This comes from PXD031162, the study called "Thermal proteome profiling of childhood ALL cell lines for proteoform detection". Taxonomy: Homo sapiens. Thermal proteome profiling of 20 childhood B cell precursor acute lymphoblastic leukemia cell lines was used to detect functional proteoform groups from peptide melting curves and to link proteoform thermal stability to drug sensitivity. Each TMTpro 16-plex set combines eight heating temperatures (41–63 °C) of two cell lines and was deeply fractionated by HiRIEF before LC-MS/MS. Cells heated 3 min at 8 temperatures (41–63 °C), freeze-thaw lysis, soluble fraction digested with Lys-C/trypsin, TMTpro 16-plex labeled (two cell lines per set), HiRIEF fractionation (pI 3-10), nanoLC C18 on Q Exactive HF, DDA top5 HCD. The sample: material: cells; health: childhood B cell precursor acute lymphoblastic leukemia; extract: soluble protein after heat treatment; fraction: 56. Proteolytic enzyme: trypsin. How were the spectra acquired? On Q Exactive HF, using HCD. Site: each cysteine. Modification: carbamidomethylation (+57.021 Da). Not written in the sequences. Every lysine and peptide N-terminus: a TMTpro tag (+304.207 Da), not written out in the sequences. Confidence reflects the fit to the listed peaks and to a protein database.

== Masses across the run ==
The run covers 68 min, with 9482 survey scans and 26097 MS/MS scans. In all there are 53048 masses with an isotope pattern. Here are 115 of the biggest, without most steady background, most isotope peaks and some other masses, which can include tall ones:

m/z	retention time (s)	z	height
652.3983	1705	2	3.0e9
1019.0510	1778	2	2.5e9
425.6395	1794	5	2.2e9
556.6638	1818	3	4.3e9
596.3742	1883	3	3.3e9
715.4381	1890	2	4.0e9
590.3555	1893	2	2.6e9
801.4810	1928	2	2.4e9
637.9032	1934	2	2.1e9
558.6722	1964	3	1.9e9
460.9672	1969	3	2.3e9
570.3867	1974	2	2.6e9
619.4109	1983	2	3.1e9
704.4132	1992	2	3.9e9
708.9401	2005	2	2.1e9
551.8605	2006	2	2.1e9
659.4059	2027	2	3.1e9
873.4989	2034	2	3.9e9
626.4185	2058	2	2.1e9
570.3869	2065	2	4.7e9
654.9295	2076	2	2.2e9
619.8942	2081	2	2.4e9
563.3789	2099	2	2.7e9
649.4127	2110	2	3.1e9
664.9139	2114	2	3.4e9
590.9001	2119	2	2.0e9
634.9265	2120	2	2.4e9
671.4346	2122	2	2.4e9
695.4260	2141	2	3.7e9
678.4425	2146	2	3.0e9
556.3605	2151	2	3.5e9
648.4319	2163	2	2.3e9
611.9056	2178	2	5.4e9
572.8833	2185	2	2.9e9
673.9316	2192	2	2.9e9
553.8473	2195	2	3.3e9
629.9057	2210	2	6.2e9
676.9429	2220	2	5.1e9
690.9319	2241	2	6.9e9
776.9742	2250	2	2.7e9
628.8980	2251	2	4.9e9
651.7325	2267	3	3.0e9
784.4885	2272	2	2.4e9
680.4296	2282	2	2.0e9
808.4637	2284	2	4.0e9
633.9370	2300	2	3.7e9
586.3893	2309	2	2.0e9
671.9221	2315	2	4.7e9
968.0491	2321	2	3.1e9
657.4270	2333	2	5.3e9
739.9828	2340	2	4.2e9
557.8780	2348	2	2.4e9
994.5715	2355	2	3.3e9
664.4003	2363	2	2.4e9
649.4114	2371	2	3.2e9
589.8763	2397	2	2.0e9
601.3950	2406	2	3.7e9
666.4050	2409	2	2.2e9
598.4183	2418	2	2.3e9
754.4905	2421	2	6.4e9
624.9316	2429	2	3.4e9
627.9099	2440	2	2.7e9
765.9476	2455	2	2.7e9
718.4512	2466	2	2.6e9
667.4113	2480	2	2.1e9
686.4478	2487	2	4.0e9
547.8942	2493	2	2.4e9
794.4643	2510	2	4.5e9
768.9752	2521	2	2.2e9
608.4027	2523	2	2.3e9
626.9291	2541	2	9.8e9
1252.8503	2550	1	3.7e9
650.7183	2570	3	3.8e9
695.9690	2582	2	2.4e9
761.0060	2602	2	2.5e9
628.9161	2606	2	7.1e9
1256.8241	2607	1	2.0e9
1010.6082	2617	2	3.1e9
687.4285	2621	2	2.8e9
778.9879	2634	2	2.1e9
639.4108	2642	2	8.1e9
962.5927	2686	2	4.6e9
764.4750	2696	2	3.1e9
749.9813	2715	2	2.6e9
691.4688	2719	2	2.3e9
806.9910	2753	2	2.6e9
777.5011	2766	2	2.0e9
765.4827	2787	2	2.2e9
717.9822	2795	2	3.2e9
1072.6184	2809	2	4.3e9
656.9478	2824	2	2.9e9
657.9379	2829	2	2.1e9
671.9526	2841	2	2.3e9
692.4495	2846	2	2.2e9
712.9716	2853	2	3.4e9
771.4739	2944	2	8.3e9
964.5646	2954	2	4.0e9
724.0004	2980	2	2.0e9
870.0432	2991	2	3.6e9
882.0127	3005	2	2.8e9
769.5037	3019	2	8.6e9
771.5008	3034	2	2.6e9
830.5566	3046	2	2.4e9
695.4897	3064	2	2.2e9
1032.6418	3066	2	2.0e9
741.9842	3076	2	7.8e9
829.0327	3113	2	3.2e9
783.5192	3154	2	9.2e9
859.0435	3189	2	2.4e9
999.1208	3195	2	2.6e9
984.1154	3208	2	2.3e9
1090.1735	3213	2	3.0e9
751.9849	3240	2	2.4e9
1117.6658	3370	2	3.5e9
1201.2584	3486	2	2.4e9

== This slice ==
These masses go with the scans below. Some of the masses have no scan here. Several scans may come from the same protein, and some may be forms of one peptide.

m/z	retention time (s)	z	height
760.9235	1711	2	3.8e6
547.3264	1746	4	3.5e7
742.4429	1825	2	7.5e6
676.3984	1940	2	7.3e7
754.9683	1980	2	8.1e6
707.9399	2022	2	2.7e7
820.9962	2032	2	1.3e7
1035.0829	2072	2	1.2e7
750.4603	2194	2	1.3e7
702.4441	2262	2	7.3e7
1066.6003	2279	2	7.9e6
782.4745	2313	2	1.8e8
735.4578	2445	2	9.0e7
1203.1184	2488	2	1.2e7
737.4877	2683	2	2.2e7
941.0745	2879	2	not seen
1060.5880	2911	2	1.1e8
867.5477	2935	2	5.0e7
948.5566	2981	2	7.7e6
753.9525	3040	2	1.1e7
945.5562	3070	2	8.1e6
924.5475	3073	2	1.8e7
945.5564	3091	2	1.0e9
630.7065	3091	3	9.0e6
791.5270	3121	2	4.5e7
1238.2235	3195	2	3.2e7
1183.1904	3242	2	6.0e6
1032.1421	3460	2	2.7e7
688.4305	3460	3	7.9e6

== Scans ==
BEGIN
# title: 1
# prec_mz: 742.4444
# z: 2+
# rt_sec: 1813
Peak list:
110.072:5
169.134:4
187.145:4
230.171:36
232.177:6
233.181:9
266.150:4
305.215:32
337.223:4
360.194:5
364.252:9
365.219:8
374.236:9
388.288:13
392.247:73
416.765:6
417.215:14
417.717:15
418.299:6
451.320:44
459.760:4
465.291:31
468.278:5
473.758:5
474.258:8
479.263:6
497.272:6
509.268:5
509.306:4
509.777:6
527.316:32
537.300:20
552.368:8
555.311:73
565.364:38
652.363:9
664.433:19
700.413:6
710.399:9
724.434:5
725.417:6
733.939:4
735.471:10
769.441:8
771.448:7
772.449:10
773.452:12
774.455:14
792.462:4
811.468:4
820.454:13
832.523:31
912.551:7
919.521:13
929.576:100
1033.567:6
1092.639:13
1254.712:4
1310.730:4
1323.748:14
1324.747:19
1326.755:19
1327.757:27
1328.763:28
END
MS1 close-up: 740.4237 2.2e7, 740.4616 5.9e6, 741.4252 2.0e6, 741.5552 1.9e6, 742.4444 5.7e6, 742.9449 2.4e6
Assignment: SYPPAVNK
Certainty: very strong, 99%
Protein: Isoform 2 of NADH dehydrogenase [ubiquinone] flavoprotein 3, mitochondrial (NDUFV3, P56181-2)
Ions assigned:
* 266.15 = int(PPA)
* 305.22 = intact tag
* 364.25 = a1
* 365.22 = int(PPAV)
* 392.25 = b1
* 416.77 = y5++
* 451.32 = y1
* 465.29 = y6++
* 479.26 = int(PPAVN)
* 527.32 = a2
* 537.30 = b2-H2O
* 555.31 = b2
* 565.36 = y2
* 652.36 = b3
* 664.43 = y3
* 735.47 = y4
* 792.46 = a5
* 820.45 = b5
* 832.52 = y5
* 912.55 = y6-NH3
* 919.52 = b6
* 929.58 = y6
* 1033.57 = b7
* 1092.64 = y7

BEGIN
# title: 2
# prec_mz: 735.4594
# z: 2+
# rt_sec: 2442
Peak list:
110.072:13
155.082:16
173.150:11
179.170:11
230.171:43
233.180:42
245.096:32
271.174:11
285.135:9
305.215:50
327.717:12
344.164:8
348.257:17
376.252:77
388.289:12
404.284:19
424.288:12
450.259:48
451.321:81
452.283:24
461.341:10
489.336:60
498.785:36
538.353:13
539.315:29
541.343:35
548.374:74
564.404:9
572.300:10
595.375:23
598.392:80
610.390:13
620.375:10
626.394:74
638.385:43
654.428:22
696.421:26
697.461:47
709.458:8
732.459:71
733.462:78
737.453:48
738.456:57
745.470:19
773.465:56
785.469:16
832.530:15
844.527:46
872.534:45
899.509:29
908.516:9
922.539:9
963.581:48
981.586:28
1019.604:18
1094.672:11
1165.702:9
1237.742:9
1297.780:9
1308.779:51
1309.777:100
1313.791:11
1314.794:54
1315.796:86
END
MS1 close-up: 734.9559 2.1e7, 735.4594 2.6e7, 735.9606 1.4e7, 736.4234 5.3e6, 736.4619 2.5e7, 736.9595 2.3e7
Assignment: ALHFVFK
Certainty: very strong, 99%
Protein: Glyoxalase domain-containing protein 4 (GLOD4, Q9HC38)
Ions assigned:
* 110.07 = Imm-H
* 305.22 = intact tag
* 348.26 = a1
* 376.25 = b1
* 451.32 = y1
* 461.34 = a2
* 489.34 = b2
* 598.39 = y2
* 626.39 = b3
* 697.46 = y3
* 745.47 = a4
* 773.47 = b4
* 844.53 = y4
* 872.53 = b5
* 981.59 = y5
* 1019.60 = b6
* 1094.67 = y6

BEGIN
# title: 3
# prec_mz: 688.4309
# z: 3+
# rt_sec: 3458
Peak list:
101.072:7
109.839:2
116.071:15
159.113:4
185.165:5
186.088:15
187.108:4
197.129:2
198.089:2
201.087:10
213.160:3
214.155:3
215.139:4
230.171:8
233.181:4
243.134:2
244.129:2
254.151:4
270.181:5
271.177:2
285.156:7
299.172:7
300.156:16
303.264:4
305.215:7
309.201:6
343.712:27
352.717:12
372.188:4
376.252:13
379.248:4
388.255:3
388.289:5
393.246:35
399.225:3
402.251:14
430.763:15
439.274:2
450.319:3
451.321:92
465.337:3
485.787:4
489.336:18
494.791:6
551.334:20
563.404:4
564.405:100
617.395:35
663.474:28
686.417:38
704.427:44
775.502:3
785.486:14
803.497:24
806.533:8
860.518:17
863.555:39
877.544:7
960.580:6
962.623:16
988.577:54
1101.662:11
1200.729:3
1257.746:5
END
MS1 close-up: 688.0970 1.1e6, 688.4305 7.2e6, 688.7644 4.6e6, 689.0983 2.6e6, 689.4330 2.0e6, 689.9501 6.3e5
Assignment: ALQSVGQIVGE(+14.02)VLK
Certainty: strong, 90%
Protein: 26S proteasome regulatory subunit 10B (PSMC6, P62333)
Ions assigned:
* 101.07 = Imm-Q
* 159.11 = int(SV-CO)
* 185.17 = int(IV-CO)
* 186.09 = int(GQ)
* 187.11 = int(SV)
* 201.09 = int(GE(+14.02))
* 213.16 = int(IV)
* 215.14 = int(E(+14.02)V-CO)
* 243.13 = int(E(+14.02)V)
* 244.13 = int(SVG)
* 270.18 = int(IVG)
* 285.16 = int(VGQ)
* 299.17 = int(GQI)
* 300.16 = int(VGE(+14.02))
* 305.22 = intact tag
* 372.19 = int(QSVG)
* 376.25 = b1
* 399.23 = int(VGE(+14.02)V)
* 451.32 = y1
* 489.34 = b2
* 564.41 = y2
* 617.40 = b3
* 663.47 = y3
* 686.42 = b4-H2O
* 704.43 = b4
* 775.50 = a5
* 785.49 = b5-H2O
* 803.50 = b5
* 806.53 = y4
* 860.52 = b6
* 863.56 = y5
* 960.58 = a7
* 962.62 = y6
* 988.58 = b7
* 1101.66 = b8
* 1200.73 = b9
* 1257.75 = b10

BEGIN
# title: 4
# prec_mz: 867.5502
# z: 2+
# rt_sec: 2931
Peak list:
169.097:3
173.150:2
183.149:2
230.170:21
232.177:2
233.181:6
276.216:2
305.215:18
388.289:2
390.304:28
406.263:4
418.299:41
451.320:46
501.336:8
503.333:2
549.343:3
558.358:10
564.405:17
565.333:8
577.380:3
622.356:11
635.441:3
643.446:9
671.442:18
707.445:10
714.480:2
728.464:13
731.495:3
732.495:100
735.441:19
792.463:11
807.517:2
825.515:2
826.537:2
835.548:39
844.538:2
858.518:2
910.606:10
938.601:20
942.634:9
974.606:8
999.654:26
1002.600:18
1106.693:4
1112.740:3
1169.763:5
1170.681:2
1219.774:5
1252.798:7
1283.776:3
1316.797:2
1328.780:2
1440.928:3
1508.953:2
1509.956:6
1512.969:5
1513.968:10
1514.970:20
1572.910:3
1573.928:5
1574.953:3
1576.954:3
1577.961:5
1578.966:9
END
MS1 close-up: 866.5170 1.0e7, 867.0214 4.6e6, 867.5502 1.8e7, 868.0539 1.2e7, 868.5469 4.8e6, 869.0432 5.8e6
Assignment: IM(+15.99)GIGPIPAIK
Certainty: very strong, 99%
Protein: Acetyl-CoA acetyltransferase, cytosolic (ACAT2, Q9BWD1)
Ions assigned:
* 169.10 = int(PA)
* 305.22 = intact tag
* 390.30 = a1
* 418.30 = b1
* 451.32 = y1
* 501.34 = b2-CH4SO
* 558.36 = b3-CH4SO
* 564.41 = y2
* 565.33 = b2
* 622.36 = b3
* 635.44 = y3
* 671.44 = b4-CH4SO
* 707.45 = a4
* 714.48 = y4-H2O
* 728.46 = b5-CH4SO
* 732.50 = y4
* 735.44 = b4
* 792.46 = b5
* 825.52 = b6-CH4SO
* 835.55 = parent-CH4SO++
* 938.60 = b7-CH4SO
* 942.63 = y6
* 974.61 = a7
* 999.65 = y7
* 1002.60 = b7
* 1106.69 = b9-CH4SO
* 1112.74 = y8
* 1169.76 = y9
* 1170.68 = b9
* 1219.77 = b10-CH4SO
* 1252.80 = y10-CH4SO
* 1283.78 = b10
* 1316.80 = y10

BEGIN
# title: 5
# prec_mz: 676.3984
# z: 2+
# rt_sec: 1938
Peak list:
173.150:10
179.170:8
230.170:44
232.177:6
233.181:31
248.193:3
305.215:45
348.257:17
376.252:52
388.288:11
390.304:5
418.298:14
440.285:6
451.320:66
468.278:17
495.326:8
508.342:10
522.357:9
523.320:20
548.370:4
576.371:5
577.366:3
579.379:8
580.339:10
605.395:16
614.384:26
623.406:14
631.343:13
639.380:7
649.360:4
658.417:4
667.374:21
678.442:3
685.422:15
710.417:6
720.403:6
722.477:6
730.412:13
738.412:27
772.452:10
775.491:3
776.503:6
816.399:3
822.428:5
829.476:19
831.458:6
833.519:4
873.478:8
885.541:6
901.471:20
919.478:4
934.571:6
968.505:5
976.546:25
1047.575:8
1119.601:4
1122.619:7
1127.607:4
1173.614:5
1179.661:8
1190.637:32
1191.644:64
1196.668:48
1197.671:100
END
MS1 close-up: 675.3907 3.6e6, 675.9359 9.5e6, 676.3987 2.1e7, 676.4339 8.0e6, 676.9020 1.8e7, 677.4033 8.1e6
Assignment: AFGSAYK
Certainty: very strong, 99%
Protein: Myosin-10 (MYH10, P35580)
Ions assigned:
* 305.22 = intact tag
* 348.26 = a1
* 376.25 = b1
* 451.32 = y1
* 495.33 = a2
* 523.32 = b2
* 580.34 = b3
* 614.38 = y2
* 639.38 = a4
* 649.36 = b4-H2O
* 667.37 = b4
* 685.42 = y3
* 710.42 = a5
* 720.40 = b5-H2O
* 738.41 = b5
* 772.45 = y4
* 829.48 = y5
* 873.48 = a6
* 901.47 = b6
* 976.55 = y6

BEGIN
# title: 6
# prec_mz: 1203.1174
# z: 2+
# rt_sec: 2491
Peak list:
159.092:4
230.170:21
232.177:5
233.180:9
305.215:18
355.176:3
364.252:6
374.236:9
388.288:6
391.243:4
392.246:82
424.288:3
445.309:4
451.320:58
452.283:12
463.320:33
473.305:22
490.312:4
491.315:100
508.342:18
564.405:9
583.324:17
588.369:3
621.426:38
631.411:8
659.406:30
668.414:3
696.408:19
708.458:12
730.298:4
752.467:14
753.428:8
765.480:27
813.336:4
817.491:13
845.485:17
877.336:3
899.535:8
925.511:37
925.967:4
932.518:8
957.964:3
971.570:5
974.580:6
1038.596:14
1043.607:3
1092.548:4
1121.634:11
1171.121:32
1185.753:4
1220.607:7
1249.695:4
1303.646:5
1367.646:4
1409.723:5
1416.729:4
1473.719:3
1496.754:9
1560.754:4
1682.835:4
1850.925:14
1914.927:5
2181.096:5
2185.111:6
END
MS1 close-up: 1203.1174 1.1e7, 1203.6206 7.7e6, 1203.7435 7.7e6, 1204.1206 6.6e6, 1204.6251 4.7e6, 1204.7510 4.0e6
Assignment: SVPAWSCQM(+15.99)ICGSGLK
Certainty: very strong, 99%
Protein: Acetyl-CoA acetyltransferase, cytosolic (ACAT2, Q9BWD1)
Ions assigned:
* 159.09 = Imm-W
* 305.22 = intact tag
* 355.18 = int(PAW)
* 364.25 = a1
* 392.25 = b1
* 451.32 = y1
* 463.32 = a2
* 473.31 = b2-H2O
* 491.32 = b2
* 564.41 = y2
* 588.37 = b3
* 621.43 = y3
* 631.41 = a4
* 659.41 = b4
* 708.46 = y4
* 730.30 = int(PAWSCQ)
* 765.48 = y5
* 817.49 = a5
* 845.49 = b5
* 925.51 = y6
* 925.97 = y14-CH4SO++
* 932.52 = b6
* 957.96 = y14++
* 1038.60 = y7
* 1092.55 = b7
* 1121.63 = y8-CH4SO
* 1171.12 = parent-CH4SO++
* 1220.61 = b8
* 1249.70 = y9-CH4SO
* 1303.65 = b9-CH4SO
* 1367.65 = b9
* 1409.72 = y10-CH4SO
* 1416.73 = b10-CH4SO
* 1473.72 = y10
* 1496.75 = y11-CH4SO
* 1560.75 = y11
* 1682.84 = y12-CH4SO
* 1850.93 = y14-CH4SO
* 1914.93 = y14

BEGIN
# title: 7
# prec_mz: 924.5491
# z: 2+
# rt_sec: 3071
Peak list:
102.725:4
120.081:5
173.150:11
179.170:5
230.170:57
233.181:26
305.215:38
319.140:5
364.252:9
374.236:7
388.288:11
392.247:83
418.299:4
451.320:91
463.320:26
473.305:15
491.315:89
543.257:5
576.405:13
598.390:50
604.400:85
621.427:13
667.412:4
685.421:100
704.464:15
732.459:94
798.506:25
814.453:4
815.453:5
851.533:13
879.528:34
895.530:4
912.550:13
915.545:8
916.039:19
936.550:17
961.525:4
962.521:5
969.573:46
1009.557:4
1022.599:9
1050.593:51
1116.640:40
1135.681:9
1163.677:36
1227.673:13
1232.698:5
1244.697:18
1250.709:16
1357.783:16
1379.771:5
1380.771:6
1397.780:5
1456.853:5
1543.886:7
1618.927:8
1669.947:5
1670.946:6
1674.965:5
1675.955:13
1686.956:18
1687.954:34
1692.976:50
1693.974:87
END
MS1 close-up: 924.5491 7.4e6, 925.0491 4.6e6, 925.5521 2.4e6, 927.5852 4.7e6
Assignment: SVLQFGNISFK
Certainty: very strong, 99%
Protein: Myosin-10 (MYH10, P35580)
Ions assigned:
* 120.08 = Imm-F
* 305.22 = intact tag
* 319.14 = int(FGN)
* 364.25 = a1
* 392.25 = b1
* 451.32 = y1
* 463.32 = a2
* 473.31 = b2-H2O
* 491.32 = b2
* 576.41 = a3
* 598.39 = y2
* 604.40 = b3
* 667.41 = y3-H2O
* 685.42 = y3
* 704.46 = a4
* 732.46 = b4
* 798.51 = y4
* 851.53 = a5
* 879.53 = b5
* 895.53 = y5-NH3
* 912.55 = y5
* 915.55 = parent-H2O++
* 916.04 = parent-NH3++
* 936.55 = b6
* 969.57 = y6
* 1022.60 = a7
* 1050.59 = b7
* 1116.64 = y7
* 1135.68 = a8
* 1163.68 = b8
* 1227.67 = y8-NH3
* 1232.70 = b9-H2O
* 1244.70 = y8
* 1250.71 = b9
* 1357.78 = y9
* 1379.77 = b10-H2O
* 1380.77 = b10-H2O isotope
* 1397.78 = b10
* 1456.85 = y10

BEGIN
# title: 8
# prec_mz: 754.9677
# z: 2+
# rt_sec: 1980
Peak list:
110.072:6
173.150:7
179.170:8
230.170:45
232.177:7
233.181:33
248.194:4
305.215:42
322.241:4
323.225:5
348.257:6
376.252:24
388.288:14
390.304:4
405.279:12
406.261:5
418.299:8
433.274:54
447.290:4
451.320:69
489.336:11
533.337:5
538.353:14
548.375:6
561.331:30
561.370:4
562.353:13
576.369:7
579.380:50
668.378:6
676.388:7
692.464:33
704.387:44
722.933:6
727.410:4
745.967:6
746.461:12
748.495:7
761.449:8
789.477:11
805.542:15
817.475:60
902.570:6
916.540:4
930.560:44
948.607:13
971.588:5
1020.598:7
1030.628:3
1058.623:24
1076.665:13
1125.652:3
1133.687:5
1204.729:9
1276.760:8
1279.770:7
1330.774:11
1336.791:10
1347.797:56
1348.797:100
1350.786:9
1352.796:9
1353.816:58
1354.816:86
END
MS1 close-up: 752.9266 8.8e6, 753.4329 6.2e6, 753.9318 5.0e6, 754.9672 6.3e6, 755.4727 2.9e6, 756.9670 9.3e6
Assignment: QQE(+14.02)LIQK
Certainty: strong, 90%
Protein: ATP-dependent DNA helicase Q1 (RECQL, P46063)
Ions assigned:
* 305.22 = intact tag
* 405.28 = a1
* 433.27 = b1
* 451.32 = y1
* 533.34 = a2
* 561.33 = b2
* 561.37 = y2-H2O
* 562.35 = y2-NH3
* 579.38 = y2
* 692.46 = y3
* 704.39 = b3
* 745.97 = parent-H2O++
* 746.46 = parent-NH3++
* 789.48 = a4
* 805.54 = y4
* 817.48 = b4
* 902.57 = a5
* 930.56 = b5
* 948.61 = y5
* 1030.63 = a6
* 1058.62 = b6
* 1076.67 = y6

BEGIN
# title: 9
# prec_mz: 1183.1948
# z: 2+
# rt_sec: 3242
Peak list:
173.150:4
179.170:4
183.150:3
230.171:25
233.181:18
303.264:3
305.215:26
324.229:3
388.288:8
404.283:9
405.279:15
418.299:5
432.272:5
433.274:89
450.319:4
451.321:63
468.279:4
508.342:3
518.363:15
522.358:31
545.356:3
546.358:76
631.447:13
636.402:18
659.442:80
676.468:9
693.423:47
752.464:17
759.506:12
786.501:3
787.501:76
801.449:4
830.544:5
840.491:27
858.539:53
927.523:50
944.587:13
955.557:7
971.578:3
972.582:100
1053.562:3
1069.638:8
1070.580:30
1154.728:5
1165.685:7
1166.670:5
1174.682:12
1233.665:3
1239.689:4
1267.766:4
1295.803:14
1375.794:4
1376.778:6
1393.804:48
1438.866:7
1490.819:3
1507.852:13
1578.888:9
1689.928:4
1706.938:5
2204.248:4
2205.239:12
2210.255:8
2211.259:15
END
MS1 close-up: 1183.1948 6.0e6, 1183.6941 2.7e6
Assignment: QLLQANPILE(+14.02)SFGNAK
Certainty: strong, 90%
Protein: Myosin-10 (MYH10, P35580)
Ions assigned:
* 305.22 = intact tag
* 324.23 = int(PIL)
* 405.28 = a1
* 433.27 = b1
* 451.32 = y1
* 518.36 = a2
* 522.36 = y2
* 546.36 = b2
* 631.45 = a3
* 636.40 = y3
* 659.44 = b3
* 693.42 = y4
* 759.51 = a4
* 787.50 = b4
* 830.54 = a5
* 840.49 = y5
* 858.54 = b5
* 927.52 = y6
* 944.59 = a6
* 955.56 = b6-NH3
* 972.58 = b6
* 1053.56 = y7-NH3
* 1069.64 = b7
* 1070.58 = y7
* 1165.69 = b8-NH3
* 1174.68 = parent-NH3++
* 1295.80 = b9
* 1375.79 = y10-H2O
* 1376.78 = y10-NH3
* 1393.80 = y10
* 1438.87 = b10
* 1490.82 = y11-NH3
* 1507.85 = y11
* 1578.89 = y12
* 1689.93 = y13-NH3
* 1706.94 = y13

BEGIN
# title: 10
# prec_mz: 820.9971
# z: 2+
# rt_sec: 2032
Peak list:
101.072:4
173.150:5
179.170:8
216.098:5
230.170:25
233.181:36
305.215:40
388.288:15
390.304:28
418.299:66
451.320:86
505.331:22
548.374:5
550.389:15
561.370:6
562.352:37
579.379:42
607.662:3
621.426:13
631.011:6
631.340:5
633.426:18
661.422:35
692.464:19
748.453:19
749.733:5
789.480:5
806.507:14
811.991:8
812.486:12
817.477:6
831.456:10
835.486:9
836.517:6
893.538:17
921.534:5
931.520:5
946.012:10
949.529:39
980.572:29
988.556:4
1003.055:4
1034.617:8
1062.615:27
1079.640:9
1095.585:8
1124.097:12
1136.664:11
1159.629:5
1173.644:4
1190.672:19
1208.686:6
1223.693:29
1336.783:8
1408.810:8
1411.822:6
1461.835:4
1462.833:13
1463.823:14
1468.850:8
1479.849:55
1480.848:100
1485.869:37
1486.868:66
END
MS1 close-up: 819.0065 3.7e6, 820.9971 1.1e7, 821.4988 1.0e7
Assignment: LSGVSSNIQK
Certainty: very strong, 99%
Protein: Rho GTPase-activating protein 30 (ARHGAP30, Q7Z6I6)
Ions assigned:
* 101.07 = Imm-Q
* 305.22 = intact tag
* 390.30 = a1
* 418.30 = b1
* 451.32 = y1
* 505.33 = b2
* 561.37 = y2-H2O
* 562.35 = b3
* 579.38 = y2
* 633.43 = a4
* 661.42 = b4
* 692.46 = y3
* 748.45 = b5
* 789.48 = y4-NH3
* 806.51 = y4
* 811.99 = parent-H2O++
* 812.49 = parent-NH3++
* 817.48 = b6-H2O
* 835.49 = b6
* 893.54 = y5
* 921.53 = a7
* 931.52 = b7-H2O
* 949.53 = b7
* 980.57 = y6
* 1034.62 = a8
* 1062.62 = b8
* 1079.64 = y7
* 1136.66 = y8
* 1173.64 = b9-NH3
* 1190.67 = b9
* 1223.69 = y9

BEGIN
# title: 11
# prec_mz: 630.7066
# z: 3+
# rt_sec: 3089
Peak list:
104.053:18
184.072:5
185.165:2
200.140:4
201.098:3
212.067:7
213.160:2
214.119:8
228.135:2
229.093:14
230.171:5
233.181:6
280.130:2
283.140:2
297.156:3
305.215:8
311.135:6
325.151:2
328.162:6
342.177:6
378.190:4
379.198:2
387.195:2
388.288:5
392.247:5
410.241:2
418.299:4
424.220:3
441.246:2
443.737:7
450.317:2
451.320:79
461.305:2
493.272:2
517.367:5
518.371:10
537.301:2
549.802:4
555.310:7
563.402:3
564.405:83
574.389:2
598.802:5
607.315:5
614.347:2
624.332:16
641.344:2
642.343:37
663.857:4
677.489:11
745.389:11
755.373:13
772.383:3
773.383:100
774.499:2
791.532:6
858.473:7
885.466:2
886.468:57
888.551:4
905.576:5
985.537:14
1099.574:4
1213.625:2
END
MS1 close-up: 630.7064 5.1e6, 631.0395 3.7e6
Assignment: SYSMIVNNLLK
Certainty: very strong, 99%
Protein: Calcyclin-binding protein (CACYBP, Q9HB71)
Ions assigned:
* 104.05 = Imm-M
* 185.17 = int(IV-CO)
* 200.14 = int(NL-CO)
* 201.10 = int(NN-CO)
* 213.16 = int(IV)
* 214.12 = int(VN)
* 228.14 = int(NL)
* 229.09 = int(NN)
* 305.22 = intact tag
* 328.16 = int(VNN)
* 342.18 = int(NNL)
* 392.25 = b1
* 441.25 = int(IVNN)
* 451.32 = y1
* 537.30 = b2-H2O
* 555.31 = b2
* 564.41 = y2
* 614.35 = a3
* 624.33 = b3-H2O
* 642.34 = b3
* 677.49 = y3
* 745.39 = a4
* 755.37 = b4-H2O
* 773.38 = b4
* 774.50 = y4-NH3
* 791.53 = y4
* 858.47 = a5
* 886.47 = b5
* 888.55 = y5-NH3
* 905.58 = y5
* 985.54 = b6
* 1099.57 = b7
* 1213.63 = b8

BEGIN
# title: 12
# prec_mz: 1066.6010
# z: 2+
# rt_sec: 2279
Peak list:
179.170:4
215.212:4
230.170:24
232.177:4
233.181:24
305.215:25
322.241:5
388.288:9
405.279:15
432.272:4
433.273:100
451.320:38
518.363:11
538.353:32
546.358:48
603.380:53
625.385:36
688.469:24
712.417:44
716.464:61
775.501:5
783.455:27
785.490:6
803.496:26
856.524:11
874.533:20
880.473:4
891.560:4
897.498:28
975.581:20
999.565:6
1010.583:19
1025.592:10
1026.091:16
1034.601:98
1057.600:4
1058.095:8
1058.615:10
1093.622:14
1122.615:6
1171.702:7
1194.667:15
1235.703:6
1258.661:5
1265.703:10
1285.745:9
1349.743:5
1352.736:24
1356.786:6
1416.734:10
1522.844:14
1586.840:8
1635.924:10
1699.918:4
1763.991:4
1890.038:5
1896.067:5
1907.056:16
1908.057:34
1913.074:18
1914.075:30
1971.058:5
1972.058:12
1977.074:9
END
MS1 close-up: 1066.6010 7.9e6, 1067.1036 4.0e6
Assignment: QLGISATM(+15.99)LNASSSK
Certainty: very strong, 99%
Protein: ATP-dependent DNA helicase Q1 (RECQL, P46063)
Ions assigned:
* 305.22 = intact tag
* 405.28 = a1
* 433.27 = b1
* 451.32 = y1
* 518.36 = a2
* 538.35 = y2
* 546.36 = b2
* 603.38 = b3
* 625.39 = y3
* 688.47 = a4
* 712.42 = y4
* 716.46 = b4
* 775.50 = a5
* 783.46 = y5
* 785.49 = b5-H2O
* 803.50 = b5
* 856.52 = b6-H2O
* 874.53 = b6
* 880.47 = y6-NH3
* 897.50 = y6
* 975.58 = b7
* 1010.58 = y7
* 1034.60 = parent-CH4SO++
* 1057.60 = parent-H2O++
* 1058.10 = parent-NH3++
* 1058.62 = b8-CH4SO
* 1093.62 = y8-CH4SO
* 1122.62 = b8
* 1171.70 = b9-CH4SO
* 1194.67 = y9-CH4SO
* 1235.70 = b9
* 1258.66 = y9
* 1265.70 = y10-CH4SO
* 1285.75 = b10-CH4SO
* 1349.74 = b10
* 1352.74 = y11-CH4SO
* 1356.79 = b11-CH4SO
* 1416.73 = y11
* 1522.84 = y13-CH4SO
* 1586.84 = y13
* 1635.92 = y14-CH4SO
* 1699.92 = y14

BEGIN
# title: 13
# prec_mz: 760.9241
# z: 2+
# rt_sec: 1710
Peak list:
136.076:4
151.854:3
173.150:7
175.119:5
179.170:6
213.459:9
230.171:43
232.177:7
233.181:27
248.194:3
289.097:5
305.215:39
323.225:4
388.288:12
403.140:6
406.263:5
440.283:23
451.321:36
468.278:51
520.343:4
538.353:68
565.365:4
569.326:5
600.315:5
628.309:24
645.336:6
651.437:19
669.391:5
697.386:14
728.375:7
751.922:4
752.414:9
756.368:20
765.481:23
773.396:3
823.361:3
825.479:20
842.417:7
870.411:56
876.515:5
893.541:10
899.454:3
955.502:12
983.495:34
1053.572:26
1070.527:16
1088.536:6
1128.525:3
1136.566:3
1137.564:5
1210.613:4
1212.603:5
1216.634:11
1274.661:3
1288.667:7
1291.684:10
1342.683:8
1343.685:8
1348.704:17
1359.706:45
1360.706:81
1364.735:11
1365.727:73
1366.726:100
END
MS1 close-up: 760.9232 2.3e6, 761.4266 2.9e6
Assignment: YCQNISK
Certainty: very strong, 99%
Protein: ATP-dependent DNA helicase Q1 (RECQL, P46063)
Ions assigned:
* 136.08 = Imm-Y
* 289.10 = int(CQ)
* 305.22 = intact tag
* 403.14 = int(CQN)
* 440.28 = a1
* 451.32 = y1
* 468.28 = b1
* 520.34 = y2-H2O
* 538.35 = y2
* 600.32 = a2
* 628.31 = b2
* 651.44 = y3
* 728.38 = a3
* 751.92 = parent-H2O++
* 752.41 = parent-NH3++
* 756.37 = b3
* 765.48 = y4
* 842.42 = a4
* 870.41 = b4
* 876.52 = y5-NH3
* 893.54 = y5
* 955.50 = a5
* 983.50 = b5
* 1053.57 = y6
* 1070.53 = b6

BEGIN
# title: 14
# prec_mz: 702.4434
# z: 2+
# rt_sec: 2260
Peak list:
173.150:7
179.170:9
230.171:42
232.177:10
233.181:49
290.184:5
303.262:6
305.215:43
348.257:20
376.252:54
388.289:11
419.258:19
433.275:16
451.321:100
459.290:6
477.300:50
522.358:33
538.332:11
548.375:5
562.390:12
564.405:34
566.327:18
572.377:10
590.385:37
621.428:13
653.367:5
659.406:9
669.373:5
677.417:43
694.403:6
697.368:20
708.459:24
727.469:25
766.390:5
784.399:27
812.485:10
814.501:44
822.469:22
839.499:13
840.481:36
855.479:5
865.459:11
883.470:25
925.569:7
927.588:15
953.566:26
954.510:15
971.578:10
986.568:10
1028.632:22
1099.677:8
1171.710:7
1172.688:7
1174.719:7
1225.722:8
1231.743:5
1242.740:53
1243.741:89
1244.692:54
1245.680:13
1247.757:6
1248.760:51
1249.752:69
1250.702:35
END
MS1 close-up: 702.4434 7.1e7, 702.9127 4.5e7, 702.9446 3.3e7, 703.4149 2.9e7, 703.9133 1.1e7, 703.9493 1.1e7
Assignment: ATISYLK
Certainty: very strong, 98%
Protein: ATP-dependent DNA helicase Q1 (RECQL, P46063) (or a close relative)
Ions assigned:
* 305.22 = intact tag
* 348.26 = a1
* 376.25 = b1
* 451.32 = y1
* 459.29 = b2-H2O
* 477.30 = b2
* 562.39 = a3
* 564.41 = y2
* 572.38 = b3-H2O
* 590.39 = b3
* 659.41 = b4-H2O
* 677.42 = b4
* 727.47 = y3
* 812.49 = a5
* 814.50 = y4
* 822.47 = b5-H2O
* 840.48 = b5
* 925.57 = a6
* 927.59 = y5
* 953.57 = b6
* 1028.63 = y6

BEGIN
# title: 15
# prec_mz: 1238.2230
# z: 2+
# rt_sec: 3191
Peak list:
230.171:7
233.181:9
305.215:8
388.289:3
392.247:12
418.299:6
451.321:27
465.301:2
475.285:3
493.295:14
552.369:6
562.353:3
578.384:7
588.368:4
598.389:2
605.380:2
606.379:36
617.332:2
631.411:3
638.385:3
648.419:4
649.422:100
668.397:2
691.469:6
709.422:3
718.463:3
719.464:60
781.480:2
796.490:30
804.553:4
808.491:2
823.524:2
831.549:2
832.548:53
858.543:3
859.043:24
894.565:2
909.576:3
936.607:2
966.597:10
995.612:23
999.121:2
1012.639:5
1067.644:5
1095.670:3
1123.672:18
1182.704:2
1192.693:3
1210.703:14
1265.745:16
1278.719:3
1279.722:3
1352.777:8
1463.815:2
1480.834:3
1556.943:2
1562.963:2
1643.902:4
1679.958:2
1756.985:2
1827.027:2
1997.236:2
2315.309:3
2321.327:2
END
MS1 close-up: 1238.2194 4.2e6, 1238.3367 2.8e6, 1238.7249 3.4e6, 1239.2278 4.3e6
Assignment: STLLLYQSPTTGLFPTK
Certainty: very strong, 99%
Protein: Phosphorylase b kinase regulatory subunit beta (PHKB, Q93100)
Ions assigned:
* 305.22 = intact tag
* 392.25 = b1
* 451.32 = y1
* 465.30 = a2
* 475.29 = b2-H2O
* 493.30 = b2
* 552.37 = y2
* 578.38 = a3
* 588.37 = b3-H2O
* 606.38 = b3
* 617.33 = int(PTTGLF)
* 631.41 = y3-H2O
* 649.42 = y3
* 691.47 = a4
* 719.46 = b4
* 796.49 = y4
* 804.55 = a5
* 832.55 = b5
* 909.58 = y5
* 966.60 = y6
* 995.61 = b6
* 1067.64 = y7
* 1095.67 = a7
* 1123.67 = b7
* 1182.70 = a8
* 1192.69 = b8-H2O
* 1210.70 = b8
* 1265.75 = y9
* 1352.78 = y10
* 1463.82 = y11-NH3
* 1480.83 = y11
* 1643.90 = y12
* 1679.96 = b13
* 1756.99 = y13
* 1827.03 = b14

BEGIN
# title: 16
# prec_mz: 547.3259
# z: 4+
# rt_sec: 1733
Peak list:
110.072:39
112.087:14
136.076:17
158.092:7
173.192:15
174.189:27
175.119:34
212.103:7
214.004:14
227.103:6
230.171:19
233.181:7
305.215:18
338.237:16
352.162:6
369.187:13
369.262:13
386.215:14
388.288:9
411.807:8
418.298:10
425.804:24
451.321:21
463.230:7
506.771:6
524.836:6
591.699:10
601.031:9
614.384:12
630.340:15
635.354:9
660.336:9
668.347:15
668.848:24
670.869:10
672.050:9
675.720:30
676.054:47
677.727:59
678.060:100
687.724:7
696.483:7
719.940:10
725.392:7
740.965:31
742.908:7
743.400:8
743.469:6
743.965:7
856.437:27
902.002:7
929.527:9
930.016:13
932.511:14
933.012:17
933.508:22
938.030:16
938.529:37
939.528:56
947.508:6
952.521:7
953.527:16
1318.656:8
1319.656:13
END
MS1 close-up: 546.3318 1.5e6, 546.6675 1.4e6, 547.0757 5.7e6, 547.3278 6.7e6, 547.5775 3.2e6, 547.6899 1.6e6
Assignment: KIPPERPEMLPNR at M+1
Certainty: very strong, 99%
Protein: SH3 domain-containing kinase-binding protein 1 (SH3KBP1, Q96B97)
Ions assigned:
* 112.09 = Imm-R-NH3
* 158.09 = y1-NH3
* 175.12 = y1
* 305.22 = intact tag
* 369.19 = y3-NH3
* 369.26 = b1++
* 386.22 = y3
* 425.80 = b2++
* 506.77 = y8++
* 630.34 = y5
* 668.35 = y11++
* 668.85 = y11++ isotope
* 856.44 = y7
* 1318.66 = y11-NH3
* 1319.66 = y11-NH3 isotope

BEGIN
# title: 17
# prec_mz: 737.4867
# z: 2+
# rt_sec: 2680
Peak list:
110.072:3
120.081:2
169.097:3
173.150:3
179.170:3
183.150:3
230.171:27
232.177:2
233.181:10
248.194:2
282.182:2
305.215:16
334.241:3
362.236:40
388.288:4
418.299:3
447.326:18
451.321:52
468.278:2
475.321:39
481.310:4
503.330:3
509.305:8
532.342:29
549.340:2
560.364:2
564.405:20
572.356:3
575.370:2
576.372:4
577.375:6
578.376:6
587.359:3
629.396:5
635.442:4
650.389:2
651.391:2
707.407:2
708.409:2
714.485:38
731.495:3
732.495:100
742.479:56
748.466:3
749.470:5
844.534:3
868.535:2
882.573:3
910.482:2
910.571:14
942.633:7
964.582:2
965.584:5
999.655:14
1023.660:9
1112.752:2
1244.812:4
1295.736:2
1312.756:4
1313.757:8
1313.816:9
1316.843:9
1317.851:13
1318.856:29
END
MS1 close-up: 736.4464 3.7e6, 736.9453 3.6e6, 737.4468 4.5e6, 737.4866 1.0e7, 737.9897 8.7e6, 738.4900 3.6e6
Compared with scan 4, this peptide measures about 260.13 Da lighter. The peaks in common include that scan's y1, y2, y3, y4, y6 and y7. Shifted by that mass: that scan's b3 to 362.24 (b1 here), b4 to 475.32 (b2 here), b5 to 532.34 (b3 here), b7 to 742.48 (b5 here), b9 to 910.57 (b7 here).
Assignment: GIGPIPAIK
Certainty: very strong, 99%
Protein: Acetyl-CoA acetyltransferase, cytosolic (ACAT2, Q9BWD1)
Ions assigned:
* 169.10 = int(PA)
* 282.18 = int(IPA)
* 305.22 = intact tag
* 334.24 = a1
* 362.24 = b1
* 447.33 = a2
* 451.32 = y1
* 475.32 = b2
* 532.34 = b3
* 564.41 = y2
* 629.40 = b4
* 635.44 = y3
* 714.49 = y4-H2O
* 732.50 = y4
* 742.48 = b5
* 882.57 = a7
* 910.57 = b7
* 942.63 = y6
* 999.66 = y7
* 1023.66 = b8

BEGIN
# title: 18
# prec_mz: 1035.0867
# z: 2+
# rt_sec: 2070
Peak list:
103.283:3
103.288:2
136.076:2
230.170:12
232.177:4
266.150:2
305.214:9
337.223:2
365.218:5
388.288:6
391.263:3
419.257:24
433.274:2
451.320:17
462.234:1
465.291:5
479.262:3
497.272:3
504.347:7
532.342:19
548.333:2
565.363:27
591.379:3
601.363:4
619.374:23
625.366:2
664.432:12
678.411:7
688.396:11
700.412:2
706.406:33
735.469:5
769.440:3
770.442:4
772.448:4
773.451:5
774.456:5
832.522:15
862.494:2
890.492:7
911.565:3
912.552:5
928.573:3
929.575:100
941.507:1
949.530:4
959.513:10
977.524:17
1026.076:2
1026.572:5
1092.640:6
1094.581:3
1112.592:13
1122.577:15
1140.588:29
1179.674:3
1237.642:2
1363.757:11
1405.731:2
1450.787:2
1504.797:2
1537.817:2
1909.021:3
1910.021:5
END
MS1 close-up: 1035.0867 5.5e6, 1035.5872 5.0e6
Relative to scan 1, the neutral mass is about 585.28 Da heavier. Recurring here: that scan's y1, y2, y3, y4, y5, y6 and y7. Shifted by that mass: that scan's b1 to 977.52 (b7 here), b2 to 1140.59 (b8 here), b3 to 1237.64 (b9 here), b5 to 1405.73 (b11 here), b6 to 1504.80 (b12 here).
Assignment: NLSSPSSYPPAVNK
Certainty: very strong, 99%
Protein: Isoform 2 of NADH dehydrogenase [ubiquinone] flavoprotein 3, mitochondrial (NDUFV3, P56181-2)
Ions assigned:
* 136.08 = Imm-Y
* 266.15 = int(PPA)
* 305.21 = intact tag
* 365.22 = int(PPAV)
* 391.26 = a1
* 419.26 = b1
* 451.32 = y1
* 479.26 = int(PPAVN)
* 504.35 = a2
* 532.34 = b2
* 548.33 = y2-NH3
* 565.36 = y2
* 591.38 = a3
* 601.36 = b3-H2O
* 619.37 = b3
* 664.43 = y3
* 678.41 = a4
* 688.40 = b4-H2O
* 706.41 = b4
* 735.47 = y4
* 832.52 = y5
* 862.49 = a6
* 890.49 = b6
* 912.55 = y6-NH3
* 929.58 = y6
* 949.53 = a7
* 959.51 = b7-H2O
* 977.52 = b7
* 1026.08 = parent-H2O++
* 1026.57 = parent-NH3++
* 1092.64 = y7
* 1112.59 = a8
* 1122.58 = b8-H2O
* 1140.59 = b8
* 1179.67 = y8
* 1237.64 = b9
* 1363.76 = y10
* 1405.73 = b11
* 1450.79 = y11
* 1504.80 = b12
* 1537.82 = y12

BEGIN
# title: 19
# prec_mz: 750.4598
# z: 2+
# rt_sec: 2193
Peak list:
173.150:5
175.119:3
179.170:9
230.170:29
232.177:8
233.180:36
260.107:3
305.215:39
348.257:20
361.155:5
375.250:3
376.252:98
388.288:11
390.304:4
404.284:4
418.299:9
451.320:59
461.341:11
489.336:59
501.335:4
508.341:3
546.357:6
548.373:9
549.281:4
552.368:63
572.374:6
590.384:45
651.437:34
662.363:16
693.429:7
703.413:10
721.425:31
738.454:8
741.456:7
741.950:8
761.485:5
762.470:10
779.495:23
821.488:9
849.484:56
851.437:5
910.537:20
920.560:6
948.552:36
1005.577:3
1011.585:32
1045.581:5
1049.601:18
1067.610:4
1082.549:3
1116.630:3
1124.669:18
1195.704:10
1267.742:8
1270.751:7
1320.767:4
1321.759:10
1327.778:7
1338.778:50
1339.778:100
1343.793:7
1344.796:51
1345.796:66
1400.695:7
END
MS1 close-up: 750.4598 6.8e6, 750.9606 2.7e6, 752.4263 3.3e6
Assignment: AITMQVTK
Certainty: very strong, 99%
Protein: ATP-dependent DNA helicase Q1 (RECQL, P46063)
Ions assigned:
* 260.11 = int(MQ)
* 305.22 = intact tag
* 348.26 = a1
* 361.16 = int(TMQ)
* 376.25 = b1
* 451.32 = y1
* 461.34 = a2
* 489.34 = b2
* 552.37 = y2
* 572.37 = b3-H2O
* 590.38 = b3
* 651.44 = y3
* 693.43 = a4
* 703.41 = b4-H2O
* 721.43 = b4
* 741.46 = parent-H2O++
* 741.95 = parent-NH3++
* 761.49 = y4-H2O
* 762.47 = y4-NH3
* 779.50 = y4
* 821.49 = a5
* 849.48 = b5
* 910.54 = y5
* 920.56 = a6
* 948.55 = b6
* 1011.59 = y6
* 1049.60 = b7
* 1124.67 = y7

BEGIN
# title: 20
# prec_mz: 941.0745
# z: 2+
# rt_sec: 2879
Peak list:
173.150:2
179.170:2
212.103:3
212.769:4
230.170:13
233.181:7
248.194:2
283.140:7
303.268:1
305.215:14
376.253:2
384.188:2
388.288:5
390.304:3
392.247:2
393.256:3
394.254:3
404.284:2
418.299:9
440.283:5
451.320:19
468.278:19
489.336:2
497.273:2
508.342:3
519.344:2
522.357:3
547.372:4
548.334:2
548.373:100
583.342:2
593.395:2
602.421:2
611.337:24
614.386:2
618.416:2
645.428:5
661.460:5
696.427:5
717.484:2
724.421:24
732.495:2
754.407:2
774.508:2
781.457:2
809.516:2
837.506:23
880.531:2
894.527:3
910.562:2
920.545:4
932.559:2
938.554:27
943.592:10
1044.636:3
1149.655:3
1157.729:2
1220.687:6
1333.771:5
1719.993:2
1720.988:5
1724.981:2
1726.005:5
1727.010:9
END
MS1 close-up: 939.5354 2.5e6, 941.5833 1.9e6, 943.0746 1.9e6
Assignment: YE(+14.02)ILTPNAIPK
Certainty: strong, 90%
Protein: Myosin-10 (MYH10, P35580) (or a close relative)
Ions assigned:
* 212.10 = int(PN)
* 283.14 = int(PNA)
* 305.22 = intact tag
* 384.19 = int(TPNA)
* 440.28 = a1
* 451.32 = y1
* 468.28 = b1
* 548.37 = y2
* 583.34 = a2
* 611.34 = b2
* 661.46 = y3
* 696.43 = a3
* 724.42 = b3
* 732.50 = y4
* 809.52 = a4
* 837.51 = b4
* 910.56 = a5
* 920.55 = b5-H2O
* 932.56 = parent-NH3++
* 938.55 = b5
* 943.59 = y6
* 1044.64 = y7
* 1149.66 = b7
* 1157.73 = y8
* 1220.69 = b8
* 1333.77 = b9

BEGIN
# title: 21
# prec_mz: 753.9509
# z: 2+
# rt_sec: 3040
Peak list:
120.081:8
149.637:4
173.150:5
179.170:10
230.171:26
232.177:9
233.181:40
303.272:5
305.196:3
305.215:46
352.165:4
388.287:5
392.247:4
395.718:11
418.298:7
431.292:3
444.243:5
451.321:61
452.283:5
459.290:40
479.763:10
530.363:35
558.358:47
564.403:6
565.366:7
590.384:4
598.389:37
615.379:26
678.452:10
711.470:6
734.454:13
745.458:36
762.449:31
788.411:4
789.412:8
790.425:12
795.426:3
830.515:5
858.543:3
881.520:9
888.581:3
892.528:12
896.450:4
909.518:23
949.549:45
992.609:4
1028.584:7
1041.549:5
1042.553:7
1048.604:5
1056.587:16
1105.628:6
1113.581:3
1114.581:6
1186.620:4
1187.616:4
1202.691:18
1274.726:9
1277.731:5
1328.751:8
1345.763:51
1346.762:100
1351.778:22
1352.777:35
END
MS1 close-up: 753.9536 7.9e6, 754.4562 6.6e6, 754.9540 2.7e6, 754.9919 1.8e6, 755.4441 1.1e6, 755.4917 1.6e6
Assignment: PGVGFFFK
Certainty: very strong, 99%
Protein: Calmodulin-regulated spectrin-associated protein 1 (CAMSAP1, Q5T5Y3)
Ions assigned:
* 120.08 = Imm-F
* 305.22 = intact tag
* 352.17 = int(GFF)
* 431.29 = a2
* 451.32 = y1
* 459.29 = b2
* 530.36 = a3
* 558.36 = b3
* 598.39 = y2
* 615.38 = b4
* 734.45 = a5
* 745.46 = y3
* 762.45 = b5
* 881.52 = a6
* 892.53 = y4
* 909.52 = b6
* 949.55 = y5
* 1028.58 = a7
* 1056.59 = b7

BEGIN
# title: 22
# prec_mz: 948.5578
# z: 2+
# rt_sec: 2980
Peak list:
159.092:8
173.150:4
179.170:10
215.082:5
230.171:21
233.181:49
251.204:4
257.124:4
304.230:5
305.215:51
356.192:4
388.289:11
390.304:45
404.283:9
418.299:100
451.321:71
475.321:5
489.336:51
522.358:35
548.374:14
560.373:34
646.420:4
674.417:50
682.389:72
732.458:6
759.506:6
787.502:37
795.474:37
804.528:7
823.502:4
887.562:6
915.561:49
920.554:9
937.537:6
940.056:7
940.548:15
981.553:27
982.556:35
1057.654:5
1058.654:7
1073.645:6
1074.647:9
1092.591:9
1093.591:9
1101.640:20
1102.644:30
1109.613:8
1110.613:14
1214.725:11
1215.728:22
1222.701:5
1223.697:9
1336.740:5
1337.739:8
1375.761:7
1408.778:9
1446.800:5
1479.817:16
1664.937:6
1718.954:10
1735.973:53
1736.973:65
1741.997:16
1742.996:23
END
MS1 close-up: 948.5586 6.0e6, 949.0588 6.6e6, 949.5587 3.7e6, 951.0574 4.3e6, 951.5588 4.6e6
Assignment: IAANLQWICAK
Certainty: very strong, 99%
Protein: Calmodulin-regulated spectrin-associated protein 1 (CAMSAP1, Q5T5Y3)
Ions assigned:
* 159.09 = Imm-W
* 257.12 = int(AAN)
* 305.22 = intact tag
* 356.19 = int(NLQ)
* 390.30 = a1
* 418.30 = b1
* 451.32 = y1
* 489.34 = b2
* 522.36 = y2
* 560.37 = b3
* 646.42 = a4
* 674.42 = b4
* 682.39 = y3
* 759.51 = a5
* 787.50 = b5
* 795.47 = y4
* 887.56 = a6
* 915.56 = b6
* 981.55 = y5
* 1073.65 = a7
* 1092.59 = y6-NH3
* 1093.59 = y6-NH3 isotope
* 1101.64 = b7
* 1109.61 = y6
* 1214.73 = b8
* 1222.70 = y7
* 1336.74 = y8

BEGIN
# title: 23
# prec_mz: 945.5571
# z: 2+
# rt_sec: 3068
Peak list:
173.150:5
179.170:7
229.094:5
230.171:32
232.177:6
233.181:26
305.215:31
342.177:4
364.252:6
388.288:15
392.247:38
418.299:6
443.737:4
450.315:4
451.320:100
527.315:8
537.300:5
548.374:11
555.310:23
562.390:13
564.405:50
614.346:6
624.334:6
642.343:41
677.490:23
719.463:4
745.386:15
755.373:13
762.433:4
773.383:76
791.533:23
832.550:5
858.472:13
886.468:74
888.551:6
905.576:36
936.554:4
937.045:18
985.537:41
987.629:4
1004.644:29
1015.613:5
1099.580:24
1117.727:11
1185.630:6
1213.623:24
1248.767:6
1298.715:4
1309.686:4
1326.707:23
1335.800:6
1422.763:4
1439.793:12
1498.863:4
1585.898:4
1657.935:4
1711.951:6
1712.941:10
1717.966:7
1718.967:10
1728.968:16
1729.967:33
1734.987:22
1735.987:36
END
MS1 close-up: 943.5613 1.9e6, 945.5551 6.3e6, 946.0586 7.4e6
The same neutral mass as scan 11, at another charge and at about the same time. Recurring here: scan 11's b6, b7, b8, y1, y2, y3, y4 and y5.
Assignment: SYSMIVNNLLK
Certainty: very strong, 99%
Protein: Calcyclin-binding protein (CACYBP, Q9HB71)
Ions assigned:
* 229.09 = int(NN)
* 305.22 = intact tag
* 342.18 = int(NNL)
* 364.25 = a1
* 392.25 = b1
* 451.32 = y1
* 527.32 = a2
* 537.30 = b2-H2O
* 555.31 = b2
* 564.41 = y2
* 614.35 = a3
* 624.33 = b3-H2O
* 642.34 = b3
* 677.49 = y3
* 745.39 = a4
* 755.37 = b4-H2O
* 773.38 = b4
* 791.53 = y4
* 858.47 = a5
* 886.47 = b5
* 888.55 = y5-NH3
* 905.58 = y5
* 936.55 = parent-H2O++
* 937.05 = parent-NH3++
* 985.54 = b6
* 1004.64 = y6
* 1099.58 = b7
* 1117.73 = y7
* 1185.63 = a8
* 1213.62 = b8
* 1248.77 = y8
* 1298.72 = a9
* 1309.69 = b9-NH3
* 1326.71 = b9
* 1335.80 = y9
* 1422.76 = b10-NH3
* 1439.79 = b10
* 1498.86 = y10

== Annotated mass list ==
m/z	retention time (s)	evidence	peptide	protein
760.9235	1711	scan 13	YCQNISK	RECQL
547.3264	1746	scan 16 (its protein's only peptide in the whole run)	KIPPERPEMLPNR at M+1	SH3KBP1 (rests on one peptide)
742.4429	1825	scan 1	SYPPAVNK	NDUFV3
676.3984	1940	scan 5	AFGSAYK	MYH10
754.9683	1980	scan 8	QQE(+14.02)LIQK	RECQL
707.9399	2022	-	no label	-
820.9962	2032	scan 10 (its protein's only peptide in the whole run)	LSGVSSNIQK	ARHGAP30 (rests on one peptide)
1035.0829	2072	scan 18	NLSSPSSYPPAVNK	NDUFV3
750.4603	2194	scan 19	AITMQVTK	RECQL
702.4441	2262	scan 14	ATISYLK	RECQL (or a close relative)
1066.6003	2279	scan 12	QLGISATM(+15.99)LNASSSK	RECQL
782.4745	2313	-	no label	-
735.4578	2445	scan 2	ALHFVFK	GLOD4
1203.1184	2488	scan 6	SVPAWSCQM(+15.99)ICGSGLK	ACAT2
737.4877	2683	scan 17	GIGPIPAIK	ACAT2
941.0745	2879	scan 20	YE(+14.02)ILTPNAIPK	MYH10 (or a close relative)
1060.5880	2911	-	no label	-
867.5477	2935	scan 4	IM(+15.99)GIGPIPAIK	ACAT2
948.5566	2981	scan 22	IAANLQWICAK	CAMSAP1
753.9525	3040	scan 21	PGVGFFFK	CAMSAP1
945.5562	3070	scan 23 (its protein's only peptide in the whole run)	SYSMIVNNLLK	CACYBP (rests on one peptide)
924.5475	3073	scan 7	SVLQFGNISFK	MYH10
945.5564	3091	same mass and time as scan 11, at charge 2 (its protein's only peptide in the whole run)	SYSMIVNNLLK	CACYBP (rests on one peptide)
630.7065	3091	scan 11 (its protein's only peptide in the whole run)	SYSMIVNNLLK	CACYBP (rests on one peptide)
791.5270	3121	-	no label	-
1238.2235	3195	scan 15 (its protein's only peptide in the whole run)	STLLLYQSPTTGLFPTK	PHKB (rests on one peptide)
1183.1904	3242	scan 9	QLLQANPILE(+14.02)SFGNAK	MYH10
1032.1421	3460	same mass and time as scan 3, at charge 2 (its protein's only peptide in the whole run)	ALQSVGQIVGE(+14.02)VLK	PSMC6 (rests on one peptide)
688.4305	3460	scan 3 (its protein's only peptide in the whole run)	ALQSVGQIVGE(+14.02)VLK	PSMC6 (rests on one peptide)

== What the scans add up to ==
- Scans 1 and 18: 2 peptides of Isoform 2 of NADH dehydrogenase [ubiquinone] flavoprotein 3, mitochondrial (NDUFV3, P56181-2). These scans cover residues 79-92 of its 473 residues.
- Scans 4, 6 and 17: 3 peptides of Acetyl-CoA acetyltransferase, cytosolic (ACAT2, Q9BWD1). These scans cover residues 82-97 and 292-302 of its 397 residues.
- Scans 5, 7, 9 and 20: 4 peptides of Myosin-10 (MYH10, P35580). These scans cover residues 217-232, 352-362, 638-644 and 728-738 of its 1976 residues. 1 of the peptides could also come from a close relative.
- Scans 8, 12, 13, 14 and 19: 5 peptides of ATP-dependent DNA helicase Q1 (RECQL, P46063). These scans cover residues 32-38, 153-167, 446-452, 565-571 and 585-592 of its 649 residues. 1 of the peptides could also come from a close relative.
- Scans 21 and 22: 2 peptides of Calmodulin-regulated spectrin-associated protein 1 (CAMSAP1, Q5T5Y3). These scans cover residues 39-49 and 1267-1274 of its 1602 residues.